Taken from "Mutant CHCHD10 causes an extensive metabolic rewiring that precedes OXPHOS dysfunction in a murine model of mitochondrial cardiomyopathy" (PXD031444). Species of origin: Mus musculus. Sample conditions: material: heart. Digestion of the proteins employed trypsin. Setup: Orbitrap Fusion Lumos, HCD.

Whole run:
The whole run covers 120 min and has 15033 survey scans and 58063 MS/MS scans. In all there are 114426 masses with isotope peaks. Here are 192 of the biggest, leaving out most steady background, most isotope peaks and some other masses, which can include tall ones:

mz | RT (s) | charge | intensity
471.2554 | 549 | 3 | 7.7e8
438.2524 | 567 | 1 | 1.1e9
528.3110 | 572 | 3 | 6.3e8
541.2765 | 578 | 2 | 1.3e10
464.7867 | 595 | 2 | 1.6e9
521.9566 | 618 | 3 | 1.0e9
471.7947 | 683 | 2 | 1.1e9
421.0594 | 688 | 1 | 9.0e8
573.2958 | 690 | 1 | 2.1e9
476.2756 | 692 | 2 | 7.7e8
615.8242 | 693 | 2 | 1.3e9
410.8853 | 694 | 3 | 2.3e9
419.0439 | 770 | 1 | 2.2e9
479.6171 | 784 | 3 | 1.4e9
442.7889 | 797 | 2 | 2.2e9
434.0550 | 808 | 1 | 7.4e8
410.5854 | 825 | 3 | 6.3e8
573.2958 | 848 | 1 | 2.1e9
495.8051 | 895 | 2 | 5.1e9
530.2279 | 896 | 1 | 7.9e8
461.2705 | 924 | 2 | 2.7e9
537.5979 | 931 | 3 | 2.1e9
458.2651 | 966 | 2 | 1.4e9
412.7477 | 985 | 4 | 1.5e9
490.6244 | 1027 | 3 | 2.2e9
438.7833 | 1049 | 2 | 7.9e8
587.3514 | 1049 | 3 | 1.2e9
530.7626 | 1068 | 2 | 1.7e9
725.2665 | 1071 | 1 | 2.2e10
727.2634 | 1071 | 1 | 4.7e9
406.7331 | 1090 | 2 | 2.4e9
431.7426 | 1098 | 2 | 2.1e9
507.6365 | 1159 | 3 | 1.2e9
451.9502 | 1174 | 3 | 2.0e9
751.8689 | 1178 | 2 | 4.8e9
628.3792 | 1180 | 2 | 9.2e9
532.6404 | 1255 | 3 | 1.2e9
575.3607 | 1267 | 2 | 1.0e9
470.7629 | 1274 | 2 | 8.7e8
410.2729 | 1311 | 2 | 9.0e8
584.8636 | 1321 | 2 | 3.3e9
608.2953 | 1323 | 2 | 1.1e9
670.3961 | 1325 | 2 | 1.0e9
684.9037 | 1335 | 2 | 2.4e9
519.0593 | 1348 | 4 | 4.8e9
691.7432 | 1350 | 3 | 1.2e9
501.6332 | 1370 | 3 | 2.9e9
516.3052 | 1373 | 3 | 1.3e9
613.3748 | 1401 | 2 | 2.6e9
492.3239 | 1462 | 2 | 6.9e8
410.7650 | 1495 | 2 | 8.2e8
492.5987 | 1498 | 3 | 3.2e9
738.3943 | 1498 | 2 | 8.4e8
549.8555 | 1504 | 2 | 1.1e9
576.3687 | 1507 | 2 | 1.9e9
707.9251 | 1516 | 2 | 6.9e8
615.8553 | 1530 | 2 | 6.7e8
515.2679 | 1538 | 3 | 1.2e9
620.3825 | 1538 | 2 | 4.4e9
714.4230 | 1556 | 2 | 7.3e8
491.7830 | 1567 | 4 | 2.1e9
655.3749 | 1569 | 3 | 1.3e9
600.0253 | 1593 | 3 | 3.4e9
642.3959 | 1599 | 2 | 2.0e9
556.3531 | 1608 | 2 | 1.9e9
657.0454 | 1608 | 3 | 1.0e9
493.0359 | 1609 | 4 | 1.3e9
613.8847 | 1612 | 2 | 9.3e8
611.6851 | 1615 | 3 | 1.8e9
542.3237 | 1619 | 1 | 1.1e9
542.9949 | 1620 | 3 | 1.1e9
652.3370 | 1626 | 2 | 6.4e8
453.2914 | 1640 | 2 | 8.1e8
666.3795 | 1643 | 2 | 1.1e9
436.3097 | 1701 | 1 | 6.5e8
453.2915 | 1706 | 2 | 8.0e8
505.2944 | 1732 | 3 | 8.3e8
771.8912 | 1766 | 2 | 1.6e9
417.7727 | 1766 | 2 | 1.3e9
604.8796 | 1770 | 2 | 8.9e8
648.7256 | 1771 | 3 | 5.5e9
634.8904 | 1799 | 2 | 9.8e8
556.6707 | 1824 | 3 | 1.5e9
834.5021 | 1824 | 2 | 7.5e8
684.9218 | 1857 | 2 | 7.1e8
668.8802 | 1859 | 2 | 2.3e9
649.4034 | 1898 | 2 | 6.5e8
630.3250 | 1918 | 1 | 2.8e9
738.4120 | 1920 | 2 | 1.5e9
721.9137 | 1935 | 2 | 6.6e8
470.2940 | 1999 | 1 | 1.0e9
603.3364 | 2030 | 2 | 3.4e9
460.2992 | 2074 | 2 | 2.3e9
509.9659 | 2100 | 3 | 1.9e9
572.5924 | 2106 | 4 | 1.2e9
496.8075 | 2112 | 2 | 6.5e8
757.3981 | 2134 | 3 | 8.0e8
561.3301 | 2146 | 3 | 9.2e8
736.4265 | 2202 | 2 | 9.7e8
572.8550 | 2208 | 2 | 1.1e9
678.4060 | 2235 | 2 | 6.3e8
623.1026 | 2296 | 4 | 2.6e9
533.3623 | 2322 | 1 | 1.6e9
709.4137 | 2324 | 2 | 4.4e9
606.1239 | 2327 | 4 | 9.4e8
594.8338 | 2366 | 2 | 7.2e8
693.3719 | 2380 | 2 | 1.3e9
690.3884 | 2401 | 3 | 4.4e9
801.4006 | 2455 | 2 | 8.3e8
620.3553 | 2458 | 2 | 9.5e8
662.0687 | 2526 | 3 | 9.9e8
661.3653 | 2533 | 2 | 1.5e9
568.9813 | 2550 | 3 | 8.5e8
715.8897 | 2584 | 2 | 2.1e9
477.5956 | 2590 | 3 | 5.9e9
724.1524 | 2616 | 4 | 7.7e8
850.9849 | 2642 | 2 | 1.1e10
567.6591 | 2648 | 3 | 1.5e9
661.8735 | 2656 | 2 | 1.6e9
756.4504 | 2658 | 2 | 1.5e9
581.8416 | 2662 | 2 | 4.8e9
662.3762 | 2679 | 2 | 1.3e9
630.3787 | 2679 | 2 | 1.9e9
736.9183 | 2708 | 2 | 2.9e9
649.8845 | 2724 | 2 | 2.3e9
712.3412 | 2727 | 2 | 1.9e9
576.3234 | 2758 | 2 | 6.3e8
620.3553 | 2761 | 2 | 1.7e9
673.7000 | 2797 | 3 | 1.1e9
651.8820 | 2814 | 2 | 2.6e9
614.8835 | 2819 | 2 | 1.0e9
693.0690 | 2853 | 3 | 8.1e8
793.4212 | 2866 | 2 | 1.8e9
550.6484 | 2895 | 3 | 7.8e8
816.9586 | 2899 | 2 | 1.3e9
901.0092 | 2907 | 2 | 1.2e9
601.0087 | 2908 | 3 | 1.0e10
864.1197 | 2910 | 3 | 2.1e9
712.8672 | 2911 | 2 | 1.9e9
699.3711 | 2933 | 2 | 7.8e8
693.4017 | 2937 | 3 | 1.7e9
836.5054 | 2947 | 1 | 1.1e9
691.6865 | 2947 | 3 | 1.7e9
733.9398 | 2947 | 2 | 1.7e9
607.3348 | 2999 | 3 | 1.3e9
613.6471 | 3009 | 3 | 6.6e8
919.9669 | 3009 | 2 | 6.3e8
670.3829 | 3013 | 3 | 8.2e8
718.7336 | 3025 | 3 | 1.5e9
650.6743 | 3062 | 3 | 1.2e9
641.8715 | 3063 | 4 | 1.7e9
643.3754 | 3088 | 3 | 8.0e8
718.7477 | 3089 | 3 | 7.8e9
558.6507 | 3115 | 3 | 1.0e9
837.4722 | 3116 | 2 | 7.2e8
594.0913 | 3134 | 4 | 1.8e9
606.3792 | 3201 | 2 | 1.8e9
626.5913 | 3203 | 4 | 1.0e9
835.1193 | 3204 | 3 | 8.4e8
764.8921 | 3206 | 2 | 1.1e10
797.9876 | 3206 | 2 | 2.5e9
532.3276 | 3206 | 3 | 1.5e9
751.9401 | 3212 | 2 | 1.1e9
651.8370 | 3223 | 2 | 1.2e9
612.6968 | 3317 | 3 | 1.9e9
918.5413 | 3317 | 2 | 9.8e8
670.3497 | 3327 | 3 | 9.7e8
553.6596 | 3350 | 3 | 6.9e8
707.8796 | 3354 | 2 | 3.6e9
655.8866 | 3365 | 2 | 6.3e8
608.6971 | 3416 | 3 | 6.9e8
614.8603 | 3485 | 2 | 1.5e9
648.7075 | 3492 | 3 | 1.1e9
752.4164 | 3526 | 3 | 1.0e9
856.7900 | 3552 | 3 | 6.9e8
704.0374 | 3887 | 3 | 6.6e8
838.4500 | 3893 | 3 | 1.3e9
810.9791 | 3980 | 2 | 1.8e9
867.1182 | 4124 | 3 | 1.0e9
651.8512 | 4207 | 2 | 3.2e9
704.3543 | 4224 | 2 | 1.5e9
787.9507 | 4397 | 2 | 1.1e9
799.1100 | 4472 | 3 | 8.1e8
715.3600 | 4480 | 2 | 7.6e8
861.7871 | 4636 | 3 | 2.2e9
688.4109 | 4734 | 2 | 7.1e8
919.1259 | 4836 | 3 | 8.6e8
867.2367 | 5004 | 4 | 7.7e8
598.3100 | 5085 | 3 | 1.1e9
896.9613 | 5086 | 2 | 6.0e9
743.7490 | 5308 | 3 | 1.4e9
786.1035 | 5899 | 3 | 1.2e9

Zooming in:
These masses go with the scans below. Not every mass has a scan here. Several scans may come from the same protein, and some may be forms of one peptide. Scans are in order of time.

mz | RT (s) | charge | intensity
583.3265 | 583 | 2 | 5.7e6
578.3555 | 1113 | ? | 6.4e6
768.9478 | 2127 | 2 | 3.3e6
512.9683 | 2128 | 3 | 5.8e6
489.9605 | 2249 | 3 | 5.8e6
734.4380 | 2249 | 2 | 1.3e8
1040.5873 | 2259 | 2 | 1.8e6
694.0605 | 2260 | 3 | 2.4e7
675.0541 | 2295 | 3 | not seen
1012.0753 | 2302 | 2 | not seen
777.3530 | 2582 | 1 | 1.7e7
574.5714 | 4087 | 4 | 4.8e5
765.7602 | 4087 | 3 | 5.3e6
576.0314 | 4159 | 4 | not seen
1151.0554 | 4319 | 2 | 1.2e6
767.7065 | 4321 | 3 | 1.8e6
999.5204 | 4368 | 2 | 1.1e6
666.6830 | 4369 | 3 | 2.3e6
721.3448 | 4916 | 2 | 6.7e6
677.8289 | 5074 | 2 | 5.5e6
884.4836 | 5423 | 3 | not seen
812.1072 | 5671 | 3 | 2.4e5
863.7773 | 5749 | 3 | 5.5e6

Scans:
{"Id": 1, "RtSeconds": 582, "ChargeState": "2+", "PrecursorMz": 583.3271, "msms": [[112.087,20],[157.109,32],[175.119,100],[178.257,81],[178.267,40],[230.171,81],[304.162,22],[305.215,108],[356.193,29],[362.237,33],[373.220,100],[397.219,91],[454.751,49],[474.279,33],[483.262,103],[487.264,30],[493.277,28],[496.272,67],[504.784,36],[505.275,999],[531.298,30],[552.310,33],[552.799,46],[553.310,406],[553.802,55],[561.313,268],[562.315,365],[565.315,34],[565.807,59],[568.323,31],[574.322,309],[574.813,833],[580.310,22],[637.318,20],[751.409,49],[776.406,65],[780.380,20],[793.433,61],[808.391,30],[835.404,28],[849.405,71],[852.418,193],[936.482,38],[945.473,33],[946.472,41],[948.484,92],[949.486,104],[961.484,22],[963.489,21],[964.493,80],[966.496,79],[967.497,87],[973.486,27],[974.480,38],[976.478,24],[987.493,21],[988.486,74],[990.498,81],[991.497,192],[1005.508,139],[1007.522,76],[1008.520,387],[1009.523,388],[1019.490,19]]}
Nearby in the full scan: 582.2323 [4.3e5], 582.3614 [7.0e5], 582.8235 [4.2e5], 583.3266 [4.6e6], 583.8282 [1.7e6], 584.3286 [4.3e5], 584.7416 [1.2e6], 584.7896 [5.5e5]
Shortlist:
* (tmtpro)-GMSGRPTR [99%]
Fragment matches: 112.087: immonium R-NH3, 157.109: y1-H2O, 175.119: y1, 305.215: whole tag, 356.193: y3-NH3, 362.237: b1, 373.220: y3, 397.219: b5(2+), 487.264: b7-H2O(2+), 493.277: b2, 496.272: b7(2+), 552.310: a3, 574.322: prec-H2O(2+), 574.813: prec-NH3(2+), 580.310: b3, 776.406: b5-NH3, 793.433: b5

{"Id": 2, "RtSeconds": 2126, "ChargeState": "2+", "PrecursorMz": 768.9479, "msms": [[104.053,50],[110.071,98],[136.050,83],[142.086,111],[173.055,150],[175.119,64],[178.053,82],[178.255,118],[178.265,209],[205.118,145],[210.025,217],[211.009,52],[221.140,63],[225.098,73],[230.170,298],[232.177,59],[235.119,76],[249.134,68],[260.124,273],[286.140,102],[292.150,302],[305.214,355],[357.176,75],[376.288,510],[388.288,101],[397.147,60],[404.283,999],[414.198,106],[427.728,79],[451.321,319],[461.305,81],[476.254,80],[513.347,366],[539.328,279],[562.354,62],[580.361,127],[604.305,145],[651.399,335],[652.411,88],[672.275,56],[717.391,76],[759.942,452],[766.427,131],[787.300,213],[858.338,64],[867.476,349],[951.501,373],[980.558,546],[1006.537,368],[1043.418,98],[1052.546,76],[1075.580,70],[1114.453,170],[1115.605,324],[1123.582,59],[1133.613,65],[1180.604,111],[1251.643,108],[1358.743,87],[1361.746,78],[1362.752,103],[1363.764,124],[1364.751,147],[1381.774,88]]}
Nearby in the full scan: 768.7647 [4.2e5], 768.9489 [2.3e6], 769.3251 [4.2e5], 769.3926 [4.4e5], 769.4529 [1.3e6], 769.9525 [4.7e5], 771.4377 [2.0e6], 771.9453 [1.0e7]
Shortlist:
* (tmtpro)-VH(ox)LTDAEK(tmtpro) [90%]
Fragment matches: 110.071: immonium H, 305.214: whole tag, 376.288: a1, 404.283: b1, 451.321: y1, 539.328: b2-H2O, 562.354: y2-H2O, 580.361: y2, 651.399: y3, 652.411: b3-H2O, 759.942: prec-H2O(2+), 766.427: y4, 867.476: y5, 980.558: y6, 1115.605: y7-H2O, 1133.613: y7

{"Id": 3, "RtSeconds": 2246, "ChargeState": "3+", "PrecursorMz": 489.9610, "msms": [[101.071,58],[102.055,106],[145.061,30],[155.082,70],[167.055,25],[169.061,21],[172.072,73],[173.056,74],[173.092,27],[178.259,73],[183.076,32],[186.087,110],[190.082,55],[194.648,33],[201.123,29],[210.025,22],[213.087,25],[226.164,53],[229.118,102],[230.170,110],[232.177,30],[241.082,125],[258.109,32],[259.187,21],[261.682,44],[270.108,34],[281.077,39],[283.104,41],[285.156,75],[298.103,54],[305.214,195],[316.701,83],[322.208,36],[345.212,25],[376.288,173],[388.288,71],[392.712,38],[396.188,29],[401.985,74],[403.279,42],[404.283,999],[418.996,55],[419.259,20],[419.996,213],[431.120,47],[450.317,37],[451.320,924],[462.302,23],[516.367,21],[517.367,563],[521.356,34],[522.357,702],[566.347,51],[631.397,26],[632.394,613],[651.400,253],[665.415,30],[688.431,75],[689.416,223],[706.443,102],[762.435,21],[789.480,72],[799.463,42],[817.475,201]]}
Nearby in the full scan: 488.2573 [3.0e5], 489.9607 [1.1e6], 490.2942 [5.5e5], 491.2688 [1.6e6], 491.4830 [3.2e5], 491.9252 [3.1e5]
Shortlist:
* (tmtpro)-VLDGQEAK(tmtpro) [99%]
Fragment matches: 101.071: immonium Q, 102.055: immonium E, 145.061: int DG-CO, 173.056: int DG, 186.087: int GQ, 201.123: int LD-CO, 226.164: y1(2+), 229.118: int LD, 258.109: int QE, 261.682: y2(2+), 305.214: whole tag, 376.288: a1, 404.283: b1, 451.320: y1, 517.367: b2, 522.357: y2, 632.394: b3, 651.400: y3, 689.416: b4, 762.435: y4-NH3, 789.480: a5, 799.463: b5-H2O, 817.475: b5

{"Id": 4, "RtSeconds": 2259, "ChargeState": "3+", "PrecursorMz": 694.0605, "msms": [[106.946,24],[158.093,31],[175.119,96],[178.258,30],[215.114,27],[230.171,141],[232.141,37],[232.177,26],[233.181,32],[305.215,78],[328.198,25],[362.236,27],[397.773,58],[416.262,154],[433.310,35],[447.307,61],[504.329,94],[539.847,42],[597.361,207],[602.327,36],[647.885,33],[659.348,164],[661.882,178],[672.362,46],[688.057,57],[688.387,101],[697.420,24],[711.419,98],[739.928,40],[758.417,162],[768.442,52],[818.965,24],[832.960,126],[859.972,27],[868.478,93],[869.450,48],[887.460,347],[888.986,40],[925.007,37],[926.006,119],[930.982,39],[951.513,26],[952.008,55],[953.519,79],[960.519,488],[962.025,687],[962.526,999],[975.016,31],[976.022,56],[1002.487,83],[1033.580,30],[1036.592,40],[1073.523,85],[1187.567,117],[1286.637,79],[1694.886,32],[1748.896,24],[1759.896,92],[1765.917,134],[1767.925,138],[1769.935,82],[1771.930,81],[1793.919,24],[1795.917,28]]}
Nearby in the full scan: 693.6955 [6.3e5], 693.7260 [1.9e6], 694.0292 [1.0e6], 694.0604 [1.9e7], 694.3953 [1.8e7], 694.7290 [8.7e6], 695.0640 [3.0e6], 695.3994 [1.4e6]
Shortlist:
* (tmtpro)-GK(tmtpro)VNADEVGGEALGR [99%]
Fragment matches: 158.093: y1-NH3, 175.119: y1, 215.114: y2-NH3, 232.141: y2, 305.215: whole tag, 328.198: y3-NH3, 362.236: b1, 397.773: b2(2+), 416.262: y4, 447.307: b3(2+), 504.329: b4(2+), 539.847: b5(2+), 597.361: b6(2+), 602.327: y6, 659.348: y7, 661.882: b7(2+), 688.057: prec-H2O(3+), 688.387: prec-NH3(3+), 711.419: b8(2+), 739.928: b9(2+), 758.417: y8, 768.442: b10(2+), 832.960: b11(2+), 859.972: y14(2+), 868.478: b12(2+), 869.450: y9-H2O, 887.460: y9, 1002.487: y10, 1073.523: y11, 1187.567: y12, 1286.637: y13

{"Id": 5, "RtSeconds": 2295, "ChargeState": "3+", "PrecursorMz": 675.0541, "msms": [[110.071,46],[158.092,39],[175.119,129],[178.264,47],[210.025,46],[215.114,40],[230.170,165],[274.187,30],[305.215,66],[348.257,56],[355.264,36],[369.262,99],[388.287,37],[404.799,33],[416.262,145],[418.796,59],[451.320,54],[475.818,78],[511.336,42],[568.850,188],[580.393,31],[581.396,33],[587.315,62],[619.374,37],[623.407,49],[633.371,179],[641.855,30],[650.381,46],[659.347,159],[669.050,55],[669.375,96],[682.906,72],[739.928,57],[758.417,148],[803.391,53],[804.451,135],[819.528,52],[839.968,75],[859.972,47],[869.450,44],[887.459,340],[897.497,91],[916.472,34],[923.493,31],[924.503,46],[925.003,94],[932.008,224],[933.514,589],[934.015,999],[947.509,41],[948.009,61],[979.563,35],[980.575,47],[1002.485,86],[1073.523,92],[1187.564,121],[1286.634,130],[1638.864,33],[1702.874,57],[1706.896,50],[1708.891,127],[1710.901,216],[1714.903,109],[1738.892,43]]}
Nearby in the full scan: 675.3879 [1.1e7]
Relative to scan 4, this peptide measures about 57.02 Da lighter. The peaks in common include that scan's y4, y7, y8, y9, y10, y11, y12 and y13. Shifted by that mass, divided by the ion's charge: that scan's b2(2+) to 369.262 (b1(2+) here), b3(2+) to 418.796 (b2(2+) here), b4(2+) to 475.818 (b3(2+) here), b5(2+) to 511.336 (b4(2+) here), b6(2+) to 568.850 (b5(2+) here).
Shortlist:
* (tmtpro)-K(tmtpro)VNADEVGGEALGR [99%]
Fragment matches: 158.092: y1-NH3, 175.119: y1, 215.114: y2-NH3, 305.215: whole tag, 369.262: b1(2+), 416.262: y4, 418.796: b2(2+), 475.818: b3(2+), 511.336: b4(2+), 568.850: b5(2+), 633.371: b6(2+), 659.347: y7, 669.050: prec-H2O(3+), 669.375: prec-NH3(3+), 682.906: b7(2+), 739.928: b9(2+), 758.417: y8, 804.451: b10(2+), 839.968: b11(2+), 869.450: y9-H2O, 887.459: y9, 1002.485: y10, 1073.523: y11, 1187.564: y12, 1286.634: y13

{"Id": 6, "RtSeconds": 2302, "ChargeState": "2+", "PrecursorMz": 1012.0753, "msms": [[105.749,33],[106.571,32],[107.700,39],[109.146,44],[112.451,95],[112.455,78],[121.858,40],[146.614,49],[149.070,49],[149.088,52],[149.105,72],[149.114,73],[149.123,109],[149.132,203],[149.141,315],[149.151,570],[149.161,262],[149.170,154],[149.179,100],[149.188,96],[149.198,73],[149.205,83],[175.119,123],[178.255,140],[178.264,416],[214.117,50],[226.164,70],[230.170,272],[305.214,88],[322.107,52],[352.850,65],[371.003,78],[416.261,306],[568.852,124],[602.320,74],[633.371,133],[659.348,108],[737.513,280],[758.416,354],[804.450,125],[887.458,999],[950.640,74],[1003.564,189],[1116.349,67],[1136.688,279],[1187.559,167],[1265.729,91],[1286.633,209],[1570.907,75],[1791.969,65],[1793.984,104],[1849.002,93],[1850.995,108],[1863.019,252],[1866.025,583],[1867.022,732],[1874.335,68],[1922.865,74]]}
Same neutral mass as scan 5, at another charge and at about the same time. Shared peaks include that scan's b10(2+), y1, y4, y7, y8, y9, y12 and y13.
Shortlist:
* (tmtpro)-K(tmtpro)VNADEVGGEALGR [99%]
Fragment matches: 175.119: y1, 214.117: int VGG, 305.214: whole tag, 416.261: y4, 602.320: y6, 659.348: y7, 737.513: b1, 758.416: y8, 804.450: b10(2+), 887.458: y9, 950.640: b3, 1003.564: prec-NH3(2+), 1136.688: b5, 1187.559: y12, 1265.729: b6, 1286.633: y13, 1849.002: b13

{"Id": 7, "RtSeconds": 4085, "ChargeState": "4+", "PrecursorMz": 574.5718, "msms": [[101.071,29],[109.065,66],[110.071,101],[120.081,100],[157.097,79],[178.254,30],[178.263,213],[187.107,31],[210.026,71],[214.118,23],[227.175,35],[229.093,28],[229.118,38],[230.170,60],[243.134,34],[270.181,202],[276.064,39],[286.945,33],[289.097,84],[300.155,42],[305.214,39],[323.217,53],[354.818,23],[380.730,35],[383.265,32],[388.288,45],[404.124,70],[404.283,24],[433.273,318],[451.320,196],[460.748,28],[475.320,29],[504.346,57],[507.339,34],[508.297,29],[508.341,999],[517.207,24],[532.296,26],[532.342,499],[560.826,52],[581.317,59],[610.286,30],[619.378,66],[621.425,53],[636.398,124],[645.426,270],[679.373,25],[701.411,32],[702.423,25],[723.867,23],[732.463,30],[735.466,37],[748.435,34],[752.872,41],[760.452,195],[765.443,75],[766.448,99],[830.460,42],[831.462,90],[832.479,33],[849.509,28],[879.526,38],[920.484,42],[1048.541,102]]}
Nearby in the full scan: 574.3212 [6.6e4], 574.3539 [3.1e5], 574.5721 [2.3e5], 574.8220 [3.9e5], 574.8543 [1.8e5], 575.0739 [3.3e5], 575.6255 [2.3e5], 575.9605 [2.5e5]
Shortlist:
* (tmtpro)-QVIDC(cam)QLADVNNLGK(tmtpro) [99%]
Fragment matches: 101.071: immonium Q, 214.118: int VN, 229.093: int NN, 229.118: int ID, 276.064: int DC(cam), 289.097: int C(cam)Q, 300.155: int LAD, 305.214: whole tag, 404.124: int DC(cam)Q, 433.273: b1, 451.320: y1, 504.346: a2, 508.341: y2, 517.207: int IDC(cam)Q, 532.342: b2, 621.425: y3, 645.426: b3, 732.463: a4, 735.466: y4, 760.452: b4, 832.479: y5-NH3, 849.509: y5, 920.484: b5, 1048.541: b6

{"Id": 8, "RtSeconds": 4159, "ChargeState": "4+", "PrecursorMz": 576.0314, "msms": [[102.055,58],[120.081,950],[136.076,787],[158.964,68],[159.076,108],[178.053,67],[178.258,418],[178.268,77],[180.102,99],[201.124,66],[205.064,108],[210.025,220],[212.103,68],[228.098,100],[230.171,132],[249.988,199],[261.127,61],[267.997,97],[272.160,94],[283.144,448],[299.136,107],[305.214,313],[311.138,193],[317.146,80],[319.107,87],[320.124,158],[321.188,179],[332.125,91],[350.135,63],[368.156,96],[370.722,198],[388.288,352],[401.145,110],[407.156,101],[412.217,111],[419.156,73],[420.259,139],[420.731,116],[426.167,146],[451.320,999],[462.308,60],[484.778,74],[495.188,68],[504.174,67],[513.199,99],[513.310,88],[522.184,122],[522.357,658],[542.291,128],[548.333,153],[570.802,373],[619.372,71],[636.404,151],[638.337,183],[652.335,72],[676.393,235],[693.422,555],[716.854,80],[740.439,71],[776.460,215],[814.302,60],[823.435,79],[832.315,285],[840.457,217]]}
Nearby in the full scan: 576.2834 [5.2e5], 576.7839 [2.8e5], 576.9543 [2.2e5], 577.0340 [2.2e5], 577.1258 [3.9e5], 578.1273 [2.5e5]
Shortlist:
* YFDSFGDLSSASAIM(ox)GNAK(tmtpro) [99%]
Fragment matches: 120.081: immonium F, 136.076: immonium Y, 159.076: int SA, 201.124: int LS, 205.064: int M(ox)G, 261.127: int IM(ox), 272.160: int SAI, 283.144: a2, 305.214: whole tag, 311.138: b2, 317.146: int SASA, 319.107: int M(ox)GN, 320.124: int FGD, 332.125: int FDS-H2O, 350.135: int FDS, 407.156: int DSFG, 412.217: y5-NH3(2+), 420.731: y5(2+), 426.167: b3, 451.320: y1, 495.188: b4-H2O, 513.199: b4, 522.357: y2, 619.372: y3-NH3, 636.404: y3, 676.393: y4-NH3, 693.422: y4, 776.460: y5-CH4SO, 814.302: b7-H2O, 823.435: y5-NH3, 832.315: b7, 840.457: y5

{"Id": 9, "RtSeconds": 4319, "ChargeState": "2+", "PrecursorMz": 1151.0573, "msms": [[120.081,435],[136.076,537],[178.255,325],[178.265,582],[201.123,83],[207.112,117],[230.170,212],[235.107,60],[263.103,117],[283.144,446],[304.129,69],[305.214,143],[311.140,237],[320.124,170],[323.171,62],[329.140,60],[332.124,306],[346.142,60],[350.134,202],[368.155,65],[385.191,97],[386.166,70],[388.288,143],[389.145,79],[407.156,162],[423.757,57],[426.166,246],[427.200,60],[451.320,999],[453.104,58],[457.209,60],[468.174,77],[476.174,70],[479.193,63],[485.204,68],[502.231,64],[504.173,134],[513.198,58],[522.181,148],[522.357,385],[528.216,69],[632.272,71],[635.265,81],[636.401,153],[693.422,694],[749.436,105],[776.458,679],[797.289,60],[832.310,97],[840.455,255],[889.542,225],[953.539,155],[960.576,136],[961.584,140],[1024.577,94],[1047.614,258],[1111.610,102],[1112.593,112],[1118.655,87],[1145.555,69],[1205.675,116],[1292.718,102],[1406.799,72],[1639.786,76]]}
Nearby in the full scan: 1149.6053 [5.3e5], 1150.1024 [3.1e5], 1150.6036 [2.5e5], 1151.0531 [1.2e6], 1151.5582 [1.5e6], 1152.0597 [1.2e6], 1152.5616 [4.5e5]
Same neutral mass as scan 8, at another charge, but 3 min later. Recurring here: scan 8's b3, b4, b7, y1, y2, y3, y4 and y5.
Shortlist:
* YFDSFGDLSSASAIM(ox)GNAK(tmtpro) [99%]
Fragment matches: 120.081: immonium F, 136.076: immonium Y, 201.123: int LS, 207.112: int SF-CO, 235.107: int SF, 263.103: int FD, 283.144: a2, 305.214: whole tag, 311.140: b2, 320.124: int FGD, 332.124: int FDS-H2O, 350.134: int FDS, 407.156: int DSFG, 426.166: b3, 451.320: y1, 485.204: a4, 513.198: b4, 522.357: y2, 636.401: y3, 693.422: y4, 776.458: y5-CH4SO, 832.310: b7, 840.455: y5, 889.542: y6-CH4SO, 953.539: y6, 960.576: y7-CH4SO, 961.584: y7-CH4SO isotope, 1024.577: y7, 1047.614: y8-CH4SO, 1111.610: y8, 1118.655: y9-CH4SO, 1205.675: y10-CH4SO, 1292.718: y11-CH4SO

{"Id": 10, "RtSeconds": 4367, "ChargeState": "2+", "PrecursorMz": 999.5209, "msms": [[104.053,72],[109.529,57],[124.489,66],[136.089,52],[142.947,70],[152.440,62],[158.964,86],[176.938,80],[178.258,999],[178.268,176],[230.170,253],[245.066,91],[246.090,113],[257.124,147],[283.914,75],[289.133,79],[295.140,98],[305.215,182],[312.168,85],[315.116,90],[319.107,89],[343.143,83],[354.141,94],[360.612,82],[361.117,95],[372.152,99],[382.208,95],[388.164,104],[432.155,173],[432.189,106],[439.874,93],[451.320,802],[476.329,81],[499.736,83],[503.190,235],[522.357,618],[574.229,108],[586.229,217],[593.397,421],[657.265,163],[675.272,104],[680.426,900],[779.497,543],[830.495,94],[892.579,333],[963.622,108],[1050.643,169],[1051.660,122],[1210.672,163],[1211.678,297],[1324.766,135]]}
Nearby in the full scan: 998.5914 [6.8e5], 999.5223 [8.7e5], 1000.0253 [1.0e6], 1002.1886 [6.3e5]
Shortlist:
* ADMGGAATIC(cam)SAIVSAAK(tmtpro) [99%]
Fragment matches: 104.053: immonium M, 246.090: int MGG, 257.124: int GGAA, 305.215: whole tag, 319.107: int C(cam)SA, 361.117: int DMGG, 432.155: b5, 432.189: int IC(cam)SA, 451.320: y1, 503.190: b6, 522.357: y2, 574.229: b7, 593.397: y3, 657.265: b8-H2O, 675.272: b8, 680.426: y4, 779.497: y5, 892.579: y6, 963.622: y7, 1050.643: y8, 1210.672: y9

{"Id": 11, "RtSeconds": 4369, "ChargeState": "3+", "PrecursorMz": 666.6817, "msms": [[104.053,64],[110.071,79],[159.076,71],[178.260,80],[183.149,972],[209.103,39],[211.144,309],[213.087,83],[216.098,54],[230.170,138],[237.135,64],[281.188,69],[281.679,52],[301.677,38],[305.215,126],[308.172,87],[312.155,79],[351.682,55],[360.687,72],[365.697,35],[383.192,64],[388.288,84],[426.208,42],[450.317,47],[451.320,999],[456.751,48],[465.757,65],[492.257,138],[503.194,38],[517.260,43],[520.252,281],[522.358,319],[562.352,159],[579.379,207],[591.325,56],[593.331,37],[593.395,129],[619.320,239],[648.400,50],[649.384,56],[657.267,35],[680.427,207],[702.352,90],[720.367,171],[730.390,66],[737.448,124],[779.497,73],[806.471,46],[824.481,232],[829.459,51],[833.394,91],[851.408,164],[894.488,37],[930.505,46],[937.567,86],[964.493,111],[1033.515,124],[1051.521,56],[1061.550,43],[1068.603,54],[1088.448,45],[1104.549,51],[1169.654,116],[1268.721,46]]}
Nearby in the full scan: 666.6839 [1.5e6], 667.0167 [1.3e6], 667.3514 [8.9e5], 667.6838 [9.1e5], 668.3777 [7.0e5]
Same neutral mass as scan 10, at another charge and at about the same time. Recurring here: scan 10's b6, y1, y2, y3, y4 and y5.
Shortlist:
* ADMGGAATIC(cam)SAIVSAAK(tmtpro) [90%]
Fragment matches: 104.053: immonium M, 159.076: a2, 305.215: whole tag, 451.320: y1, 503.194: b6, 522.358: y2, 593.395: y3, 657.267: b8-H2O, 680.427: y4, 779.497: y5, 1088.448: b12-H2O

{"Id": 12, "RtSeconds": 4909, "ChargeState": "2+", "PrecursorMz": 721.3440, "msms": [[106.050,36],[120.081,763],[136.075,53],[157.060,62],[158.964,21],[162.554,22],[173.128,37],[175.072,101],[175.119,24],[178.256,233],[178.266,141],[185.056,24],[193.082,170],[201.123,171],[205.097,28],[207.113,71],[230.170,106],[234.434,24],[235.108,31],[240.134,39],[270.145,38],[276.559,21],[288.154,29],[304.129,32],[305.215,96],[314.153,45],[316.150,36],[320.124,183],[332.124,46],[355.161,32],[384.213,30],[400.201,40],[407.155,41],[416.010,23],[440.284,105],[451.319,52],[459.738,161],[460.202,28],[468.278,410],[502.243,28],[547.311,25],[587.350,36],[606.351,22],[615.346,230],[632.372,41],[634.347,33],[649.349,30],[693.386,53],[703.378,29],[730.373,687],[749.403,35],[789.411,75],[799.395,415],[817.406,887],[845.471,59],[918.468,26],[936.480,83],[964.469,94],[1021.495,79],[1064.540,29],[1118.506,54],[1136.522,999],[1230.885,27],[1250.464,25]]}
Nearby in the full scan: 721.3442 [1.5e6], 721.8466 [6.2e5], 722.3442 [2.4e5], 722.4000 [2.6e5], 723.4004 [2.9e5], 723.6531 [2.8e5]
Shortlist:
* (tmtpro)-YFDSFGDLSS [99%]
Fragment matches: 106.050: y1, 120.081: immonium F, 136.075: immonium Y, 173.128: int LS-CO, 175.072: y2-H2O, 193.082: y2, 201.123: int LS, 205.097: int FG, 207.113: int SF-CO, 235.108: int SF, 288.154: y3-H2O, 305.215: whole tag, 316.150: int DLS, 320.124: int FGD, 407.155: int DSFG, 440.284: a1, 460.202: y5-H2O, 468.278: b1, 587.350: a2, 615.346: b2, 730.373: b3, 789.411: a4, 799.395: b4-H2O, 817.406: b4, 936.480: a5, 964.469: b5, 1021.495: b6, 1118.506: b7-H2O, 1136.522: b7

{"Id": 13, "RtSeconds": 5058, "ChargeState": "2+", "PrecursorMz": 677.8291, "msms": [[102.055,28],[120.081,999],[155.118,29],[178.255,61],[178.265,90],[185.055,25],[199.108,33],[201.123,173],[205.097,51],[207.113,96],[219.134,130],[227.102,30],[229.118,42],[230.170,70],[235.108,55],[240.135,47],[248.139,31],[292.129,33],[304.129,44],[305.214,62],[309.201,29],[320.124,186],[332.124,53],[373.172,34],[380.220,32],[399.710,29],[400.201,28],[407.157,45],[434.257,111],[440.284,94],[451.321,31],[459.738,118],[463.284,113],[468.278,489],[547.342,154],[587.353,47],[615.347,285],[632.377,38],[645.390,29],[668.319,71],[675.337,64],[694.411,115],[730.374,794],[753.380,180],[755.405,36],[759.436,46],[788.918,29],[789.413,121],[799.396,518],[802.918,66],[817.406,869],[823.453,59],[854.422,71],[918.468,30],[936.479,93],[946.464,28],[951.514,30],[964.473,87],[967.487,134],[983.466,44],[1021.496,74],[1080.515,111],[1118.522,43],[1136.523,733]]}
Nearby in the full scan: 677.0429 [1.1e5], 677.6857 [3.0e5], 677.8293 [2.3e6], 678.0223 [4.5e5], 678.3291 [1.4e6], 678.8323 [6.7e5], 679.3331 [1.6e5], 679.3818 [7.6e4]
Compared with scan 12, the neutral mass is about 87.03 Da lighter. Recurring here: scan 12's b1, b2, b3, b4, b5, b6 and b7.
Shortlist:
* (tmtpro)-YFDSFGDLS [99%]
Fragment matches: 120.081: immonium F, 201.123: y2-H2O, 205.097: int FG, 207.113: int SF-CO, 219.134: y2, 229.118: int DL, 235.108: int SF, 292.129: int SFG, 305.214: whole tag, 320.124: int FGD, 373.172: y4-H2O, 407.157: int DSFG, 440.284: a1, 468.278: b1, 587.353: a2, 615.347: b2, 730.374: b3, 789.413: a4, 799.396: b4-H2O, 817.406: b4, 936.479: a5, 946.464: b5-H2O, 964.473: b5, 1021.496: b6, 1118.522: b7-H2O, 1136.523: b7

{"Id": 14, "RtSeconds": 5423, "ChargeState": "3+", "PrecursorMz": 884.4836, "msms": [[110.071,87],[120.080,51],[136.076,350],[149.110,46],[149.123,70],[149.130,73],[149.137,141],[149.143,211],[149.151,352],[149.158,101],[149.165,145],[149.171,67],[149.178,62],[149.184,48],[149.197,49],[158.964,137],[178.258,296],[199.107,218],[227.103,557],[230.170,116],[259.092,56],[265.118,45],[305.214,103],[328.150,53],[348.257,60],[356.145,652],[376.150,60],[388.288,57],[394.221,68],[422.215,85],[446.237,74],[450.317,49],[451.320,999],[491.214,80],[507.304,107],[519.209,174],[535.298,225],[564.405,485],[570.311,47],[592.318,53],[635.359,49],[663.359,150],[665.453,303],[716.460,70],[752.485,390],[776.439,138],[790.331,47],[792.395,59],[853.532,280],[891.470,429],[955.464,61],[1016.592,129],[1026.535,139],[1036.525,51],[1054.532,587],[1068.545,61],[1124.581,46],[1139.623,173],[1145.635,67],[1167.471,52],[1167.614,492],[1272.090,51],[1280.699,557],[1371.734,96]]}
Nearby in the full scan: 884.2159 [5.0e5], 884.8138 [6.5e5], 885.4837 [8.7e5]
Shortlist:
* VGQHLGALDYLLPEEYTSTLK(tmtpro) [99%]
Fragment matches: 110.071: immonium H, 136.076: immonium Y, 199.107: int PE-CO, 227.103: int PE, 259.092: int EE, 265.118: int YT, 305.214: whole tag, 356.145: int PEE, 394.221: a4, 422.215: b4, 446.237: b9(2+), 451.320: y1, 507.304: a5, 519.209: int PEEY, 535.298: b5, 564.405: y2, 592.318: b6, 635.359: a7, 663.359: b7, 665.453: y3, 752.485: y4, 776.439: b8, 853.532: y5, 891.470: b9, 1016.592: y6, 1026.535: a10, 1036.525: b10-H2O, 1054.532: b10, 1139.623: a11, 1145.635: y7, 1167.614: b11, 1280.699: b12, 1371.734: y9

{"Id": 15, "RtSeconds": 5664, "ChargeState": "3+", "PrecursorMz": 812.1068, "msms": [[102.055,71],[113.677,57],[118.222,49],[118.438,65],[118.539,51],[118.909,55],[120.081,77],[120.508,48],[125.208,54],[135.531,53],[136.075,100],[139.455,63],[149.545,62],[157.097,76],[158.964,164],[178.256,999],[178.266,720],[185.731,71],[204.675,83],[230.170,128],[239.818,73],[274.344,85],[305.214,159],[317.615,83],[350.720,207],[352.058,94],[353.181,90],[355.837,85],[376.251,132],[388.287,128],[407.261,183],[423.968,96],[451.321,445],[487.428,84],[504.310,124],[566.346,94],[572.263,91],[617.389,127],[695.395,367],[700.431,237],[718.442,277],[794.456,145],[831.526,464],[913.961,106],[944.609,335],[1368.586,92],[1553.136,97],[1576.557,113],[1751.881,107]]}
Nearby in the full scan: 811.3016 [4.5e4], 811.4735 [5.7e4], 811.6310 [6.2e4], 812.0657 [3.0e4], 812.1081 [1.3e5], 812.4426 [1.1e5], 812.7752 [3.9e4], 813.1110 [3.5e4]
Shortlist:
* (tmtpro)-AQLTLLGTEMDYVEDK(tmtpro) [99%]
Fragment matches: 102.055: immonium E, 136.075: immonium Y, 305.214: whole tag, 376.251: b1, 451.321: y1, 504.310: b2, 566.346: y2, 617.389: b3, 695.395: y3, 700.431: b4-H2O, 718.442: b4, 794.456: y4, 831.526: b5, 944.609: b6

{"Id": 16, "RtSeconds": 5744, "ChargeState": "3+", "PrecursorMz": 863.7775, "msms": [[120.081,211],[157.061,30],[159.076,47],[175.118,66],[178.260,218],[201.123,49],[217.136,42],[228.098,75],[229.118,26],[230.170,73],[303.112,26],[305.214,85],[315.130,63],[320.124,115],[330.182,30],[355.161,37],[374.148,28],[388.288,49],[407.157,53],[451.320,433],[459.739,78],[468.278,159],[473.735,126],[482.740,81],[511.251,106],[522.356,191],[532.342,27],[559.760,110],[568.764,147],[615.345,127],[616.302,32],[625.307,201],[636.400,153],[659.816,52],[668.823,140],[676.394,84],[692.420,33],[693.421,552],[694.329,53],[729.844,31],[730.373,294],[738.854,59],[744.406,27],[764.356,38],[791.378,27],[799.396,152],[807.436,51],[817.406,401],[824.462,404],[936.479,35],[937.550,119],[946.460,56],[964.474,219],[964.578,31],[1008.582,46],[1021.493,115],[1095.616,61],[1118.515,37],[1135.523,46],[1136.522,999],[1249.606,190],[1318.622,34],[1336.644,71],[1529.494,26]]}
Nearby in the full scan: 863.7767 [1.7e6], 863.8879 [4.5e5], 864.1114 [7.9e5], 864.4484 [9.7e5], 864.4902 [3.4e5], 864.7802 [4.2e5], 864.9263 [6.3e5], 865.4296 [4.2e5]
Compared with scan 9, this peptide measures about 288.21 Da heavier. Recurring here: scan 9's y1, y2, y3 and y4.
Shortlist:
* (tmtpro)-YFDSFGDLSSASAIMGNAK(tmtpro) [99%]
Fragment matches: 120.081: immonium F, 159.076: int SA, 201.123: int LS, 229.118: int DL, 303.112: int MGN, 305.214: whole tag, 320.124: int FGD, 374.148: int MGNA, 407.157: int DSFG, 451.320: y1, 468.278: b1, 522.356: y2, 615.345: b2, 636.400: y3, 676.394: y4-NH3, 693.421: y4, 730.373: b3, 799.396: b4-H2O, 807.436: y5-NH3, 817.406: b4, 824.462: y5, 936.479: a5, 937.550: y6, 946.460: b5-H2O, 964.474: b5, 1008.582: y7, 1021.493: b6, 1095.616: y8, 1118.515: b7-H2O, 1136.522: b7, 1249.606: b8, 1318.622: b9-H2O, 1336.644: b9

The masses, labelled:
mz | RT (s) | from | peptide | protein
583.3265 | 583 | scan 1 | (tmtpro)-GMSGRPTR | Lap3
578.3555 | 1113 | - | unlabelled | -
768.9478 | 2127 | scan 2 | (tmtpro)-VH(ox)LTDAEK(tmtpro) | Hbb-bs (or a close relative)
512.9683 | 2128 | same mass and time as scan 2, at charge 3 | (tmtpro)-VH(ox)LTDAEK(tmtpro) | Hbb-bs (or a close relative)
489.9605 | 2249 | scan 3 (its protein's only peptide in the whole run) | (tmtpro)-VLDGQEAK(tmtpro) | Auh (rests on one peptide)
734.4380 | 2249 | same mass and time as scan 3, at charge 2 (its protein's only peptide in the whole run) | (tmtpro)-VLDGQEAK(tmtpro) | Auh (rests on one peptide)
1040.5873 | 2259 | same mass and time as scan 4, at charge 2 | (tmtpro)-GK(tmtpro)VNADEVGGEALGR | Hbb-bs
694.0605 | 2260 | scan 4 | (tmtpro)-GK(tmtpro)VNADEVGGEALGR | Hbb-bs
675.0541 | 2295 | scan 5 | (tmtpro)-K(tmtpro)VNADEVGGEALGR | Hbb-bs
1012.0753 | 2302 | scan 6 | (tmtpro)-K(tmtpro)VNADEVGGEALGR | Hbb-bs
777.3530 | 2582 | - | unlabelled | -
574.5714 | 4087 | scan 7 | (tmtpro)-QVIDC(cam)QLADVNNLGK(tmtpro) | Lap3
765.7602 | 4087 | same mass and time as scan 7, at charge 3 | (tmtpro)-QVIDC(cam)QLADVNNLGK(tmtpro) | Lap3
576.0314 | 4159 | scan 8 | YFDSFGDLSSASAIM(ox)GNAK(tmtpro) | Hbb-bs
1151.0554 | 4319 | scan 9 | YFDSFGDLSSASAIM(ox)GNAK(tmtpro) | Hbb-bs
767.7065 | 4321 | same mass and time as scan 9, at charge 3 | YFDSFGDLSSASAIM(ox)GNAK(tmtpro) | Hbb-bs
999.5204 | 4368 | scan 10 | ADMGGAATIC(cam)SAIVSAAK(tmtpro) | Lap3
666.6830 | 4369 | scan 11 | ADMGGAATIC(cam)SAIVSAAK(tmtpro) | Lap3
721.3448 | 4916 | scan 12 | (tmtpro)-YFDSFGDLSS | Hbb-bs (or a close relative)
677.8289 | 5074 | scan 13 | (tmtpro)-YFDSFGDLS | Hbb-bs (or a close relative)
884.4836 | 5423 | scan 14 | VGQHLGALDYLLPEEYTSTLK(tmtpro) | Adck1
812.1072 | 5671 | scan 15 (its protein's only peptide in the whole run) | (tmtpro)-AQLTLLGTEMDYVEDK(tmtpro) | Isca1 (rests on one peptide)
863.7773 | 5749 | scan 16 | (tmtpro)-YFDSFGDLSSASAIMGNAK(tmtpro) | Hbb-bs

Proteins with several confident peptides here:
- Scans 1, 7, 10 and 11: 3 peptides of Cytosol aminopeptidase (Lap3, Q9CPY7). These scans cover residues 304-321, 441-455 and 498-505 of its 519 residues.
- Scans 2, 4, 5, 6, 8, 9, 12, 13 and 16: 6 peptides of Beta-globin (Hbb-bs, A8DUK4). These scans cover residues 2-9, 17-31 and 42-60 of its 147 residues. 3 of the peptides could also come from a close relative.